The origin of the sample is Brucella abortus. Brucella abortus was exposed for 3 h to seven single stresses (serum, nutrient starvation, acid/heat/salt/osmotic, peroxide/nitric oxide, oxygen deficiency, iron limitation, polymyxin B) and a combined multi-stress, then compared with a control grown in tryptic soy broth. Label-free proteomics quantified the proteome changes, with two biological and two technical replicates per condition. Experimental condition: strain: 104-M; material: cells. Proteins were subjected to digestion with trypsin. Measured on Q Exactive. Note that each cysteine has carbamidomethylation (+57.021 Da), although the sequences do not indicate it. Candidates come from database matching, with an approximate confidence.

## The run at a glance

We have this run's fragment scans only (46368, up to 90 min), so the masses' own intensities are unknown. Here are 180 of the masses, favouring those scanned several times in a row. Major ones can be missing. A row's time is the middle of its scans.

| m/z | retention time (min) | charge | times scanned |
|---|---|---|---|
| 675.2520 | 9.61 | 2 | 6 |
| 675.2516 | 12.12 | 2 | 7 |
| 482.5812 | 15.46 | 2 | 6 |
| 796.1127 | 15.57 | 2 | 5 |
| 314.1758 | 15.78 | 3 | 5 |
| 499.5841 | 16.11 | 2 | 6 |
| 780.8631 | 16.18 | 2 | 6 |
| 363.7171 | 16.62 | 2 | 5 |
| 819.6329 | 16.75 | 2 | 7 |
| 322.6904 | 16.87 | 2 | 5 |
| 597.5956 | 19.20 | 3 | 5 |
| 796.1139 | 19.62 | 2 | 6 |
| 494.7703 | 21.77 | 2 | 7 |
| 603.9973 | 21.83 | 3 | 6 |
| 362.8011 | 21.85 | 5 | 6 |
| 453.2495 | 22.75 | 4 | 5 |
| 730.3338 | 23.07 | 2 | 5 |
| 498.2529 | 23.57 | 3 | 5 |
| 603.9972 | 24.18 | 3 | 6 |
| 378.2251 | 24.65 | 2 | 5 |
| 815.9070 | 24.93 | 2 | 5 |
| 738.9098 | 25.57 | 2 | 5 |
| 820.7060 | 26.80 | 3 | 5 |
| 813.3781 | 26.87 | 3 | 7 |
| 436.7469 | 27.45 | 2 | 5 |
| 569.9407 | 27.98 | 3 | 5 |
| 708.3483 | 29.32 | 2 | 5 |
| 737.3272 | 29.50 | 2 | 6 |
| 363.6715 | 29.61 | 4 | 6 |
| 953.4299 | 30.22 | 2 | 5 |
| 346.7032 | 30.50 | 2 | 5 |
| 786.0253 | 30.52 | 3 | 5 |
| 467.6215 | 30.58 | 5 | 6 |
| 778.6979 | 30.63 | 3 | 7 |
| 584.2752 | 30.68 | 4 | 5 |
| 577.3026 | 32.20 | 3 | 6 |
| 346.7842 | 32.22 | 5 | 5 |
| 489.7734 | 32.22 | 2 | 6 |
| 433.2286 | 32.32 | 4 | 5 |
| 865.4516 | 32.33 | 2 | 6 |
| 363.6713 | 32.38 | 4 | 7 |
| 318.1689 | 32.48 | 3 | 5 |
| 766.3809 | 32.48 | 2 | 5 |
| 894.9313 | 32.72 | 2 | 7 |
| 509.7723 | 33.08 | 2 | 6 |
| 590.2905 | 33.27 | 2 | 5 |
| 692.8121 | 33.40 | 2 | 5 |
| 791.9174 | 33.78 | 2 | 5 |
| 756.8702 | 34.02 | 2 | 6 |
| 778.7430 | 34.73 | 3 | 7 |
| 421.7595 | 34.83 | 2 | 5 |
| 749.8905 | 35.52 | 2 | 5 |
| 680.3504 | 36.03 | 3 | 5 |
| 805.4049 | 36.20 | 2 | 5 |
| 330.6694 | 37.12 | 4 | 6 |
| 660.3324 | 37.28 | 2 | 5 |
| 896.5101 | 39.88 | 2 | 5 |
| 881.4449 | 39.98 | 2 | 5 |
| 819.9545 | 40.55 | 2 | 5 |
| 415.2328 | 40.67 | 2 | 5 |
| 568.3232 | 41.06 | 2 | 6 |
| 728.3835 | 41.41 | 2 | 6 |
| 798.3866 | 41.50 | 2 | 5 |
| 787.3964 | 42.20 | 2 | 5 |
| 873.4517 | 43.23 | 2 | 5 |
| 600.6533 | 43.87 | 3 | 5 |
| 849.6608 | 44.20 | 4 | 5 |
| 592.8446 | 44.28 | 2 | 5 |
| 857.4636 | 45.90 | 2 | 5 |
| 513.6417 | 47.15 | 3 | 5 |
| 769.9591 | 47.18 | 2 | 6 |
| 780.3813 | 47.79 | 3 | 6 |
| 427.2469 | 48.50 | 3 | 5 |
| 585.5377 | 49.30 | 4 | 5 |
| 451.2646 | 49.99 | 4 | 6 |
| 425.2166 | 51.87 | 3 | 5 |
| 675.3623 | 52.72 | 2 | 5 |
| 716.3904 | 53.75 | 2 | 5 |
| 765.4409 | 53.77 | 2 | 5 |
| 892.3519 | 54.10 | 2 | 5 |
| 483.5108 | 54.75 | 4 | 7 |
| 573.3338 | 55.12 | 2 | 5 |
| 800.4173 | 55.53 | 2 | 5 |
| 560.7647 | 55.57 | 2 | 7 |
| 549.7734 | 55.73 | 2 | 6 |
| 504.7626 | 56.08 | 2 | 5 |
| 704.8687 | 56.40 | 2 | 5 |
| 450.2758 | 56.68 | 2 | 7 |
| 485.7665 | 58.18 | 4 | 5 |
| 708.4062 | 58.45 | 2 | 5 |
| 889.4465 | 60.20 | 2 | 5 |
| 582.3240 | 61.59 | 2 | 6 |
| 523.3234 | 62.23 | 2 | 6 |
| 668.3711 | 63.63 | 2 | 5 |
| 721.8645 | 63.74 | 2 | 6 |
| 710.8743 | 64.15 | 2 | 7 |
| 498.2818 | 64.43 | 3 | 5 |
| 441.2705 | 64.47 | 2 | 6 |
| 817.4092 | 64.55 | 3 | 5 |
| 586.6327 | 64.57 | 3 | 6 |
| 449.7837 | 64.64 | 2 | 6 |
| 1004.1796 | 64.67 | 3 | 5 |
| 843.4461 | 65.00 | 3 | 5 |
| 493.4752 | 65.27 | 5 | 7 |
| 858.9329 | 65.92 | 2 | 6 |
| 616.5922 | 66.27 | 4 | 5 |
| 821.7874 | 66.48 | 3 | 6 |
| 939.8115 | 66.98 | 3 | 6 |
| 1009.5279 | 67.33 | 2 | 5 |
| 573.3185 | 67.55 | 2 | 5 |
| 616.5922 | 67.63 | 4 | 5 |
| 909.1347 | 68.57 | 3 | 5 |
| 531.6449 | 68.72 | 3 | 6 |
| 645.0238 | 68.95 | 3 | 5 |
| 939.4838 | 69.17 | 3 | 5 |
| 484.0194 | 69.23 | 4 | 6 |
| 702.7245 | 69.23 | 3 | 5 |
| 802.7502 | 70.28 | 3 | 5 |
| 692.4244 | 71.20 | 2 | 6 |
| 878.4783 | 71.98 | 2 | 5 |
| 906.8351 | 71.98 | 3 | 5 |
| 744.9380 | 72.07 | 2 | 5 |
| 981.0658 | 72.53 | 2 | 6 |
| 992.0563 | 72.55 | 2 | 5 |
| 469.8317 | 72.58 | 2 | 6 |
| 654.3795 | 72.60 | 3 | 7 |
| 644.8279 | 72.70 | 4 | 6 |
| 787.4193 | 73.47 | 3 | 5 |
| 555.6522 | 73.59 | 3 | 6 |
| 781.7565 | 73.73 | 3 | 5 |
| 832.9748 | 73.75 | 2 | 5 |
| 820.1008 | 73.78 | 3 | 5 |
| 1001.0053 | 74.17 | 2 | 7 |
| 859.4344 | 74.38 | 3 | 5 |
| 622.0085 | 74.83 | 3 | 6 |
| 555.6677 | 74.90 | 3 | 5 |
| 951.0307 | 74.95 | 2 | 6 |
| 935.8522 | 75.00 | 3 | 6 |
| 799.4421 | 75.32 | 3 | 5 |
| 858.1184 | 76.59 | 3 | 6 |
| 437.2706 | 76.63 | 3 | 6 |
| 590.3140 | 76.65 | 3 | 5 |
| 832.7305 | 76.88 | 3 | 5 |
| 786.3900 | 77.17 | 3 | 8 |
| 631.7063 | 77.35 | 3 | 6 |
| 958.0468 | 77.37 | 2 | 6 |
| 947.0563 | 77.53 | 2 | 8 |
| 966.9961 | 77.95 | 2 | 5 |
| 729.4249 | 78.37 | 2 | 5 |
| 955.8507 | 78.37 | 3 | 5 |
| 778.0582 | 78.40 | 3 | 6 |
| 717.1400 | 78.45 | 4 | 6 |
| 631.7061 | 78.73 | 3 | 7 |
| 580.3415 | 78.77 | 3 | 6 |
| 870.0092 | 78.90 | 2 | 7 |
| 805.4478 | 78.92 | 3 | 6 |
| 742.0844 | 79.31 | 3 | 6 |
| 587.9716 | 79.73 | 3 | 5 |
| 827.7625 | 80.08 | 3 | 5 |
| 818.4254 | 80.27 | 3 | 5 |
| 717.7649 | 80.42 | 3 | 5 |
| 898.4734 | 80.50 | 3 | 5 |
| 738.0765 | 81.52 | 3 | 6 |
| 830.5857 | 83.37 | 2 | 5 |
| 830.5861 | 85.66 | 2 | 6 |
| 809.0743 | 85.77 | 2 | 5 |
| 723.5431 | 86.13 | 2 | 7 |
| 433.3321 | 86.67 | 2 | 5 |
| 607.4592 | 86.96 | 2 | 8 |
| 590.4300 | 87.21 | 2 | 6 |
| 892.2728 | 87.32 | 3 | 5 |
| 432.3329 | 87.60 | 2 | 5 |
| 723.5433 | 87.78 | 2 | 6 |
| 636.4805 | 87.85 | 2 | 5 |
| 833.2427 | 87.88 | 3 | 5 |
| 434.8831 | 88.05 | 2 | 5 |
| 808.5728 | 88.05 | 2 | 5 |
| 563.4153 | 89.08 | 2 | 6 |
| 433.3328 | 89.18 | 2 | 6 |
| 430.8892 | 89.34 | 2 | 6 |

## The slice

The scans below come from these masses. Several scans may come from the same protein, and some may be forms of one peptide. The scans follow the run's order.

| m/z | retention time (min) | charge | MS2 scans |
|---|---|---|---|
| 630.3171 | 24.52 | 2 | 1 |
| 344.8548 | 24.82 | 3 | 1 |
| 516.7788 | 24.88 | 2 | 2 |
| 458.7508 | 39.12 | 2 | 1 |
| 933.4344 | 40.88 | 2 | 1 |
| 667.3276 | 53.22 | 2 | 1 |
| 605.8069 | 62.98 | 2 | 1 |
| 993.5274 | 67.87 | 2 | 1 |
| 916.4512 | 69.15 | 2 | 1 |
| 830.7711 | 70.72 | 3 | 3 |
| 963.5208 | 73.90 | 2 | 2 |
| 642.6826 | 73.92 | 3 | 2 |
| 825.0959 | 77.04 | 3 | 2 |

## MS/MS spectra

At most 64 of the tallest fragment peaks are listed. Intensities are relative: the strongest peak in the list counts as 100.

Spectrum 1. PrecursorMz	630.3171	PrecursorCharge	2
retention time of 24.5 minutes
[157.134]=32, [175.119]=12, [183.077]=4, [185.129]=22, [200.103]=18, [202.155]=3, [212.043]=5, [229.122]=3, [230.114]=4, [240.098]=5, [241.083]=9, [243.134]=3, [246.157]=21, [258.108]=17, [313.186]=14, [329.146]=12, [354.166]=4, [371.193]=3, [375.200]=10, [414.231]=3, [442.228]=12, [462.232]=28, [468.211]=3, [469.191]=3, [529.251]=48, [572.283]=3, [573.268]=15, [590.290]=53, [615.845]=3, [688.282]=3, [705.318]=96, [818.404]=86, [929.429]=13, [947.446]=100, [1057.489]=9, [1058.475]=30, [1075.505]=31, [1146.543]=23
Fragment matches: 175.119 [y1+ +R], 246.157 [y2+ +A], 375.200 [y3+ +E], 462.232 [y4+ +S], 590.290 [y5+ +Q], 705.318 [y6+ +D], 818.404 [y7+ +L], 947.446 [y8+ +E], 1075.505 [y9+ +Q], 1146.543 [y10+ +A], 185.129 [b2+ +LA], 313.186 [b3+ +Q], 442.228 [b4+ +E], 572.283 [y5-H2O+], 573.268 [y5-NH3+], 929.429 [y8-H2O+], 1057.489 [y9-H2O+], 1058.475 [y9-NH3+], 529.251 [y9-H2O++], 157.134 [a2+], 200.103 [internal-AQ], 230.114 [internal-QE-CO], 240.098 [internal-QE-H2O], 243.134 [internal-EL], 258.108 [internal-QE], 329.146 [internal-AQE], 371.193 [internal-QEL]
ID: LAQELDQSEAR
How sure: very strong
From: DUF4164 domain-containing protein (BruAb1_1710, Q57BF5)

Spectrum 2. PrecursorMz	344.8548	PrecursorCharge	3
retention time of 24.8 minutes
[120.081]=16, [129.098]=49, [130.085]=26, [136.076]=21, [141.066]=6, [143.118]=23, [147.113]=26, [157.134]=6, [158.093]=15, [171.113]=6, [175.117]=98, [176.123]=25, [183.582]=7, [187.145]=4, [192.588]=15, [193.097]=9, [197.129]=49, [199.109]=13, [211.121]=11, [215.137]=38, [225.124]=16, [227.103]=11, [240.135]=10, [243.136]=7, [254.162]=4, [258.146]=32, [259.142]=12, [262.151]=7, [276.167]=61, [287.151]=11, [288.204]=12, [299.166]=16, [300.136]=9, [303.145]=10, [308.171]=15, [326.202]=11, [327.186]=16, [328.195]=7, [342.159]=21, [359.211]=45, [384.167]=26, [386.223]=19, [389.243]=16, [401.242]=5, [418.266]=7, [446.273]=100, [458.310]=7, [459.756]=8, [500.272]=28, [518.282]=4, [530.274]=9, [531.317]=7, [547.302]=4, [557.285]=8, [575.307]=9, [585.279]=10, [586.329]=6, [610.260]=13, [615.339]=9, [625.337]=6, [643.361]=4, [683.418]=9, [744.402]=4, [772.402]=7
Fragment matches: 147.113 [y1+ +K], 389.243 [y3+ +IE], 518.282 [y4+ +E], 615.339 [y5+ +P], 308.171 [y5++], 386.223 [y6++ +R], 459.756 [y7++ +F], 130.085 [y1-NH3+], 258.146 [y2-H2O+], 500.272 [y4-H2O+], 299.166 [y5-H2O++], 120.081 [imm F]
ID: NFRPEIEK
How sure: very strong
From: NADH-quinone oxidoreductase subunit F (nuoF, Q57DU6)

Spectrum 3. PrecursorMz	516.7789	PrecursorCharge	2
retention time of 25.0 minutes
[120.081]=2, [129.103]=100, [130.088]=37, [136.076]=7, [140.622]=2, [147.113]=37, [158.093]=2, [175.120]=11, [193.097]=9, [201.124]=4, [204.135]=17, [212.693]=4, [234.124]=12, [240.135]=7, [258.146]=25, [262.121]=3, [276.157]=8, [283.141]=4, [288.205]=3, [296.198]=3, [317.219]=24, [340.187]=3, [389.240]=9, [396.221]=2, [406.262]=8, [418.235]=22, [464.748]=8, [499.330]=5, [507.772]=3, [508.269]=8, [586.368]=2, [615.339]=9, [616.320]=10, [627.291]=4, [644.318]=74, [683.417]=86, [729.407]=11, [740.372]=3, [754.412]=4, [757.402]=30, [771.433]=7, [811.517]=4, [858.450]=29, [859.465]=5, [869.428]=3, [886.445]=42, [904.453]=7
Same neutral mass as scan 2, in a different charge state and at about the same time. The peaks in common include that scan's y1+, y3+ and y5+.
Fragment matches: 147.113 [y1+ +K], 276.157 [y2+ +E], 389.240 [y3+ +I], 615.339 [y5+ +PE], 771.433 [y6+ +R], 262.121 [b2+ +NF], 644.318 [b5+ +RPE], 757.402 [b6+ +I], 886.445 [b7+ +E], 129.103 [y1-H2O+], 130.088 [y1-NH3+], 258.146 [y2-H2O+], 754.412 [y6-NH3+], 627.291 [b5-NH3+], 740.372 [b6-NH3+], 234.124 [a2+], 616.320 [a5+], 729.407 [a6+], 858.450 [a7+], 507.772 [precursor-H2O++], 508.269 [precursor-NH3++], 340.187 [internal-PEI], 120.081 [imm F]
ID: NFRPEIEK
How sure: very strong
From: NADH-quinone oxidoreductase subunit F (nuoF, Q57DU6)

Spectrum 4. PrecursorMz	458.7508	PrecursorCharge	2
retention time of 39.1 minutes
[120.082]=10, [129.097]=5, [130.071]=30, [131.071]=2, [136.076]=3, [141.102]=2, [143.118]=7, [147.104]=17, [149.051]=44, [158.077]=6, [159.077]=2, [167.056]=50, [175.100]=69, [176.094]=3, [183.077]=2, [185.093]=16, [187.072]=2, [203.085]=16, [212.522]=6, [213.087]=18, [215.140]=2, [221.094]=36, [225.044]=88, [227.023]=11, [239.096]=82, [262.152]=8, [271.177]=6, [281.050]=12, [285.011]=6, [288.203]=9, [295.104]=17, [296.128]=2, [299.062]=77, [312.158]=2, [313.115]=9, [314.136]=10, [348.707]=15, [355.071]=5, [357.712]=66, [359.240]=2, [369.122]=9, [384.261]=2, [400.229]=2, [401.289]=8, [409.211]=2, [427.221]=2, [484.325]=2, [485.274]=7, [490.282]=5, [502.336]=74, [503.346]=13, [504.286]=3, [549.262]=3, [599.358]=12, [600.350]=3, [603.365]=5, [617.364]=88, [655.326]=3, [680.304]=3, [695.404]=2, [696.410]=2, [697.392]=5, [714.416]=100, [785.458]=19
Fragment matches: 288.203 [y2+ +LR], 401.289 [y3+ +I], 502.336 [y4+ +T], 617.364 [y5+ +D], 714.416 [y6+ +P], 357.712 [y6++], 785.458 [y7+ +A], 203.085 [b2+ +MA], 271.177 [y2-NH3+], 384.261 [y3-NH3+], 484.325 [y4-H2O+], 599.358 [y5-H2O+], 696.410 [y6-H2O+], 697.392 [y6-NH3+], 348.707 [y6-H2O++], 314.136 [internal-PDT], 427.221 [internal-PDTI]
ID: MAPDTILR
How sure: very strong
From: DUF4164 domain-containing protein (BruAb1_1710, Q57BF5)

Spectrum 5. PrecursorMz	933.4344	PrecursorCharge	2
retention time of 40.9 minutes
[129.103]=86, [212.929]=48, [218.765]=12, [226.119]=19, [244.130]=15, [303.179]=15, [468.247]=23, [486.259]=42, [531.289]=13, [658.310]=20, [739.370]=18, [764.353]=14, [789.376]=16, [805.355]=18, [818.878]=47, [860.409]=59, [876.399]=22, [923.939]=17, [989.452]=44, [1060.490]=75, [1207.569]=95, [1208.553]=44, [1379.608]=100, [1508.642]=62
Fragment matches: 303.179 [y2+ +QR], 531.289 [y4+ +EV], 789.376 [y6+ +EE], 860.409 [y7+ +A], 989.452 [y8+ +E], 1060.490 [y9+ +A], 1207.569 [y10+ +F], 1379.608 [y12+ +GD], 1508.642 [y13+ +E], 818.878 [y14++ +K], 486.259 [b4+], 658.310 [b6+ +GD], 876.399 [b8+ +FA], 468.247 [b4-H2O+], 923.939 [precursor-H2O++], 244.130 [internal-DK]
ID: LDKEGDFAEAEEEVQR with an M+1 precursor
How sure: very strong
From: DUF4164 domain-containing protein (BruAb1_1710, Q57BF5)

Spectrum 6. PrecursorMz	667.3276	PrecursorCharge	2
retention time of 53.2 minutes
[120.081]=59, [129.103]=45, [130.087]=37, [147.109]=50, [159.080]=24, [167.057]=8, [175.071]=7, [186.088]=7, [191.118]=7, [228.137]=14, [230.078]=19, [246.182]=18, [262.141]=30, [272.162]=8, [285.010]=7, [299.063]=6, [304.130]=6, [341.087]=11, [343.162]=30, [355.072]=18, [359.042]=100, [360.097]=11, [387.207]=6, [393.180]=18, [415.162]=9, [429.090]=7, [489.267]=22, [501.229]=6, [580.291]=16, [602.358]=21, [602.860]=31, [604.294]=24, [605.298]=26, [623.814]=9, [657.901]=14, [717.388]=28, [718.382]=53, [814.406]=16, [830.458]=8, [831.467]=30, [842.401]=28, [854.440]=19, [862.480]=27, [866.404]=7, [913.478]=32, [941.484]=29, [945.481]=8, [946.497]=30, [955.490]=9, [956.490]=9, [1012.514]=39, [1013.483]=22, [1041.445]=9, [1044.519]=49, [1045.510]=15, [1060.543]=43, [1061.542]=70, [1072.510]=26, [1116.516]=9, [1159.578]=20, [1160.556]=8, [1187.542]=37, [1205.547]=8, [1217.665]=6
Fragment matches: -
ID: none found

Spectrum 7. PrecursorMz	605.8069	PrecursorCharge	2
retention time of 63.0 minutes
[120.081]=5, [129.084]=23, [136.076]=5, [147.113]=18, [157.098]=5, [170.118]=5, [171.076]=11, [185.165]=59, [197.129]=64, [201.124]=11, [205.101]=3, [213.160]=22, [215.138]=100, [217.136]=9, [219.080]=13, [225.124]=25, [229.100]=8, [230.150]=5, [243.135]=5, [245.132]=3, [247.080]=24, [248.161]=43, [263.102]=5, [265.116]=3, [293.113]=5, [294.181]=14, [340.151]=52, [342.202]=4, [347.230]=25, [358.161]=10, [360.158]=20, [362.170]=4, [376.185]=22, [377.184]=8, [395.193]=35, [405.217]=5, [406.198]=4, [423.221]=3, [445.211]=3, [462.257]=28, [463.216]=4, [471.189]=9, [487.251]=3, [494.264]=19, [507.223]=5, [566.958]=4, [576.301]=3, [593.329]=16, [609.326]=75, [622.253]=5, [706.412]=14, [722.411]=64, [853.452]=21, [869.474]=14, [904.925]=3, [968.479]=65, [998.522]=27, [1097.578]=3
Fragment matches: 147.113 [y1+ +K], 248.161 [y2+ +T], 347.230 [y3+ +V], 462.257 [y4+ +D], 609.326 [y5+ +F], 722.411 [y6+ +L], 853.452 [y7+ +M], 968.479 [y8+ +D], 243.135 [b2+ +EI], 358.161 [b3+ +D], 230.150 [y2-H2O+], 225.124 [b2-H2O+], 340.151 [b3-H2O+], 471.189 [b4-H2O+], 215.138 [a2+], 201.124 [internal-VT], 217.136 [internal-ML-CO], 245.132 [internal-ML], 263.102 [internal-FD], 360.158 [internal-IDM], 362.170 [internal-FDV], 376.185 [internal-LFD], 120.081 [imm F]
ID: EIDMLFDVTK
How sure: very strong
From: NADH-quinone oxidoreductase subunit F (nuoF, Q57DU6)
Likely also present: LVEYLVAEFK/2 at m/z 605.84, with 213.160 [b2+], 294.181 [y2+], 342.202 [b3+], 494.264 [y4+], 593.329 [y5+], 706.412 [y6+], 869.474 [y7+], 998.522 [y8+]

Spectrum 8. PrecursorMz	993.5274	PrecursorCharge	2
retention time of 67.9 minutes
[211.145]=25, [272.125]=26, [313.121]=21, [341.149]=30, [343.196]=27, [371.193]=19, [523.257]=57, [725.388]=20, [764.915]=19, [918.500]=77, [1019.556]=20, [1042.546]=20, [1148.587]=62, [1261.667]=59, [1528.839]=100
Fragment matches: -
ID: no confident match

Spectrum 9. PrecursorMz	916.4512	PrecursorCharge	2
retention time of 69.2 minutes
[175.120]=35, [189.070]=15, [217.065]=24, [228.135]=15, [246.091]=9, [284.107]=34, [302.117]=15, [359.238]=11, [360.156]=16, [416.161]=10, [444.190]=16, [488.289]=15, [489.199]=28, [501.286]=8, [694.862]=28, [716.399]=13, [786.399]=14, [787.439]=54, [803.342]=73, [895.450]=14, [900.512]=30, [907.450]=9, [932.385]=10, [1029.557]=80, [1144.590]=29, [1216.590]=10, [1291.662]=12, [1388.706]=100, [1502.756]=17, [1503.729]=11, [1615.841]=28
Fragment matches: -
ID: no confident match

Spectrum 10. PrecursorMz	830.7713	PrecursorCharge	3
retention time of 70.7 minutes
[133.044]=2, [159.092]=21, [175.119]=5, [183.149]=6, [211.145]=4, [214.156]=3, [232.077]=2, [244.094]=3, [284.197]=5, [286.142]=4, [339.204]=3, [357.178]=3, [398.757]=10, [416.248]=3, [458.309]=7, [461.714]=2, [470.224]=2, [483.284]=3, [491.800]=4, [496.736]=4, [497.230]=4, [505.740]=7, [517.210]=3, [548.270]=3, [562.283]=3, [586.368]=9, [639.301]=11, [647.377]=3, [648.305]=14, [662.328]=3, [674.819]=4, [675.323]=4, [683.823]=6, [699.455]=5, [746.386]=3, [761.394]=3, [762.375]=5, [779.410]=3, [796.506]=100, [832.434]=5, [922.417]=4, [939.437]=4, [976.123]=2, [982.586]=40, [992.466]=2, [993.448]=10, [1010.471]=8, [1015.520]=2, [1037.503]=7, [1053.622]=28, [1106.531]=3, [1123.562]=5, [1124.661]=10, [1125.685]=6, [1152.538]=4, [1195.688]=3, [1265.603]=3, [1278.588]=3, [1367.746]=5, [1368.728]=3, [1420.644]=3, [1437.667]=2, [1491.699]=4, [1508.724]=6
Fragment matches: 175.119 [y1+ +R], 458.309 [y4+ +GLI], 586.368 [y5+ +Q], 699.455 [y6+ +I], 796.506 [y7+ +P], 398.757 [y7++], 982.586 [y8+ +W], 491.800 [y8++], 1053.622 [y9+ +A], 1124.661 [y10+ +A], 1195.688 [y11+ +A], 1367.746 [y13+ +GD], 779.410 [b7+], 939.437 [b8+ +C], 470.224 [b8++], 1010.471 [b9+ +A], 505.740 [b9++], 1123.562 [b10+ +L], 562.283 [b10++], 648.305 [b12++ +GD], 683.823 [b13++ +A], 1437.667 [b14+ +A], 1508.724 [b15+ +A], 483.284 [y8-NH3++], 761.394 [b7-H2O+], 762.375 [b7-NH3+], 922.417 [b8-NH3+], 461.714 [b8-NH3++], 992.466 [b9-H2O+], 993.448 [b9-NH3+], 496.736 [b9-H2O++], 497.230 [b9-NH3++], 1106.531 [b10-NH3+], 1278.588 [b12-NH3+], 639.301 [b12-H2O++], 674.819 [b13-H2O++], 675.323 [b13-NH3++], 1420.644 [b14-NH3+], 1491.699 [b15-NH3+], 214.156 [a2+], 183.149 [internal-PI-CO], 211.145 [internal-PI], 232.077 [internal-CA], 244.094 [internal-GDA], 284.197 [internal-GLI], 286.142 [internal-LGD], 339.204 [internal-PIQ], 357.178 [internal-ALGD], 133.044 [imm C(cam)], 159.092 [imm W]
ID: QIEGHTICALGDAAAWPIQGLIR
How sure: very strong
From: NADH-quinone oxidoreductase subunit F (nuoF, Q57DU6)

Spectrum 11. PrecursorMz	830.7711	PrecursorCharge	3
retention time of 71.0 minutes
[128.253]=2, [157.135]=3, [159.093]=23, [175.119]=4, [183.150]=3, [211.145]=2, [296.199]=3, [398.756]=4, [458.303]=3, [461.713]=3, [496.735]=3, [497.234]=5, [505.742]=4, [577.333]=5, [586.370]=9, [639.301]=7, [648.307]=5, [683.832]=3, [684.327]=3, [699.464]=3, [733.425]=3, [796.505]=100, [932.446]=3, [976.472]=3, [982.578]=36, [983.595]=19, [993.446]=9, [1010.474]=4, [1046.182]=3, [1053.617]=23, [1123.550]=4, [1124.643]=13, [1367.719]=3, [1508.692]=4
Same precursor as scan 10 and at about the same time. The peaks in common include that scan's y5+, y6+, y7+, y7++, y8+, y9+, y10+ and y13+.
Fragment matches: 175.119 [y1+ +R], 458.303 [y4+ +GLI], 586.370 [y5+ +Q], 699.464 [y6+ +I], 796.505 [y7+ +P], 398.756 [y7++], 982.578 [y8+ +W], 1053.617 [y9+ +A], 1124.643 [y10+ +A], 1367.719 [y13+ +GDA], 1010.474 [b9+], 505.742 [b9++], 1123.550 [b10+ +L], 648.307 [b12++ +GD], 683.832 [b13++ +A], 1508.692 [b15+ +AA], 461.713 [b8-NH3++], 993.446 [b9-NH3+], 496.735 [b9-H2O++], 497.234 [b9-NH3++], 639.301 [b12-H2O++], 183.150 [internal-PI-CO], 211.145 [internal-PI], 159.093 [imm W], 684.327 [b13++ isotope]
ID: QIEGHTICALGDAAAWPIQGLIR
How sure: very strong
From: NADH-quinone oxidoreductase subunit F (nuoF, Q57DU6)

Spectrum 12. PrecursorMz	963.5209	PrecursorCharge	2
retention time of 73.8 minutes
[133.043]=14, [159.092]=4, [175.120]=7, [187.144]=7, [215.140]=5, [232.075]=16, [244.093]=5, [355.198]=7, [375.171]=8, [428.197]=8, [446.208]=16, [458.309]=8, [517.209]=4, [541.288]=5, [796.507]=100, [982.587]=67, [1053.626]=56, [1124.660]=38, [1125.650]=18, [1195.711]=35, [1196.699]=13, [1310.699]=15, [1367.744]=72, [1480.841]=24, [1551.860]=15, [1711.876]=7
Against scan 11, the neutral mass is about 564.26 Da lighter. Shared peaks include scan 11's y1+, y4+, y7+, y8+, y9+, y10+ and y13+. Moved by the same mass: that scan's b9+ to 446.208 (b4+ here).
Fragment matches: 175.120 [y1+ +R], 458.309 [y4+ +GLI], 796.507 [y7+ +PIQ], 982.587 [y8+ +W], 1053.626 [y9+ +A], 1124.660 [y10+ +A], 1195.711 [y11+ +A], 1367.744 [y13+ +GD], 1480.841 [y14+ +L], 1551.860 [y15+ +A], 215.140 [b2+ +TI], 375.171 [b3+ +C], 446.208 [b4+ +A], 428.197 [b4-H2O+], 541.288 [b5-H2O+], 187.144 [a2+], 232.075 [internal-CA], 244.093 [internal-GDA], 133.043 [imm C(cam)], 159.092 [imm W]
ID: TICALGDAAAWPIQGLIR
How sure: very strong
From: NADH-quinone oxidoreductase subunit F (nuoF, Q57DU6)

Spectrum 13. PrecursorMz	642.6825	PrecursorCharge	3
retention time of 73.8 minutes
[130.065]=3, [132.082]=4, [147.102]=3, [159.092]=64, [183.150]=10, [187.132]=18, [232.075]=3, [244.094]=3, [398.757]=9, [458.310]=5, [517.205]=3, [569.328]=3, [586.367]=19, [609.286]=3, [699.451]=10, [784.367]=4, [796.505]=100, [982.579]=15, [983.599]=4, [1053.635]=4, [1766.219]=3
Same neutral mass as scan 12, at another charge and at about the same time. Shared peaks include scan 12's y4+, y7+ and y8+.
Fragment matches: 458.310 [y4+], 586.367 [y5+ +Q], 699.451 [y6+ +I], 796.505 [y7+ +P], 398.757 [y7++], 982.579 [y8+ +W], 784.367 [b8-H2O+], 232.075 [internal-CA], 244.094 [internal-GDA], 159.092 [imm W]
ID: TICALGDAAAWPIQGLIR
How sure: strong
From: NADH-quinone oxidoreductase subunit F (nuoF, Q57DU6)

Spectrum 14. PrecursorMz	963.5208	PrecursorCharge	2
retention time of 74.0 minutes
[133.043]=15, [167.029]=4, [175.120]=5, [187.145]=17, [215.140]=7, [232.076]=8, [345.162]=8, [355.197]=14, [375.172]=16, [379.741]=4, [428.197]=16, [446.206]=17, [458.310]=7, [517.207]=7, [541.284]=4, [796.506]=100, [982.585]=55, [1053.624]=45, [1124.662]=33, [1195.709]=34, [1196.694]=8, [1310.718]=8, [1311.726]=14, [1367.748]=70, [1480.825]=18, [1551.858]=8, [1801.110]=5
The same precursor as scan 12 and at about the same time. The peaks in common include that scan's y7+, y8+, y9+, y10+, y11+, y13+, y14+ and y15+.
Fragment matches: 175.120 [y1+ +R], 458.310 [y4+ +GLI], 796.506 [y7+ +PIQ], 982.585 [y8+ +W], 1053.624 [y9+ +A], 1124.662 [y10+ +A], 1195.709 [y11+ +A], 1310.718 [y12+ +D], 1367.748 [y13+ +G], 1480.825 [y14+ +L], 1551.858 [y15+ +A], 215.140 [b2+ +TI], 375.172 [b3+ +C], 446.206 [b4+ +A], 428.197 [b4-H2O+], 541.284 [b5-H2O+], 187.145 [a2+], 232.076 [internal-CA], 345.162 [internal-ICA], 133.043 [imm C(cam)]
ID: TICALGDAAAWPIQGLIR
How sure: very strong
From: NADH-quinone oxidoreductase subunit F (nuoF, Q57DU6)

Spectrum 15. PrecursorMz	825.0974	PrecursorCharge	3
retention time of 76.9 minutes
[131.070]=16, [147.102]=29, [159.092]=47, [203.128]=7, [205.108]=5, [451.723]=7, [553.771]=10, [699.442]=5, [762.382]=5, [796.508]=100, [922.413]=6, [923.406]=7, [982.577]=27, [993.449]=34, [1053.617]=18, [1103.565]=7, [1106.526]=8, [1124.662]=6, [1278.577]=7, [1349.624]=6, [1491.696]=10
Relative to scan 11, the neutral mass is about 17.02 Da lighter. Recurring here: that scan's y7+, y9+ and y10+. Moved by the same mass: scan 11's b9+ to 993.449, b10+ to 1106.526, b15+ to 1491.696.
Fragment matches: 796.508 [y7+], 1053.617 [y9+ +AW], 1124.662 [y10+ +A], 762.382 [b7+], 922.413 [b8+ +C], 993.449 [b9+ +A], 1106.526 [b10+ +L], 553.771 [b10++], 1278.577 [b12+ +GD], 1349.624 [b13+ +A], 1491.696 [b15+ +AA], 159.092 [imm W]
ID: [Gln->pyro-Glu]-QIEGHTICALGDAAAWPIQGLIR
How sure: strong
From: NADH-quinone oxidoreductase subunit F (nuoF, Q57DU6)

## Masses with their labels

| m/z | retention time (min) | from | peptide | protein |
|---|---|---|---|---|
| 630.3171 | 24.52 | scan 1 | LAQELDQSEAR | DUF4164 domain-containing protein (Q57BF5) |
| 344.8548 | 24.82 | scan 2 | NFRPEIEK | nuoF |
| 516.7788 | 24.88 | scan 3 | NFRPEIEK | nuoF |
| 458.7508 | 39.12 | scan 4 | MAPDTILR | DUF4164 domain-containing protein (Q57BF5) |
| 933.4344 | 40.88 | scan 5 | LDKEGDFAEAEEEVQR with an M+1 precursor | DUF4164 domain-containing protein (Q57BF5) |
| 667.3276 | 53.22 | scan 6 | unassigned | - |
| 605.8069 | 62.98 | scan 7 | EIDMLFDVTK | nuoF |
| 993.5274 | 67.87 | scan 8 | unassigned | - |
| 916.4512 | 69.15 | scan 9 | unassigned | - |
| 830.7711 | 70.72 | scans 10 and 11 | QIEGHTICALGDAAAWPIQGLIR | nuoF |
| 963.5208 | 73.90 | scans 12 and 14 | TICALGDAAAWPIQGLIR | nuoF |
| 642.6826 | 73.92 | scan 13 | TICALGDAAAWPIQGLIR | nuoF |
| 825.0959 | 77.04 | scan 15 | [Gln->pyro-Glu]-QIEGHTICALGDAAAWPIQGLIR | nuoF |

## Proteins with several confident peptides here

- Scans 1, 4 and 5: 3 peptides of DUF4164 domain-containing protein (BruAb1_1710, Q57BF5). These scans cover residues 1-8, 29-44 and 52-62 of its 90 residues.
- Scans 2, 3, 7, 10, 11, 12, 13, 14 and 15: 4 peptides of NADH-quinone oxidoreductase subunit F (nuoF, Q57DU6). These scans cover residues 374-414 of its 435 residues.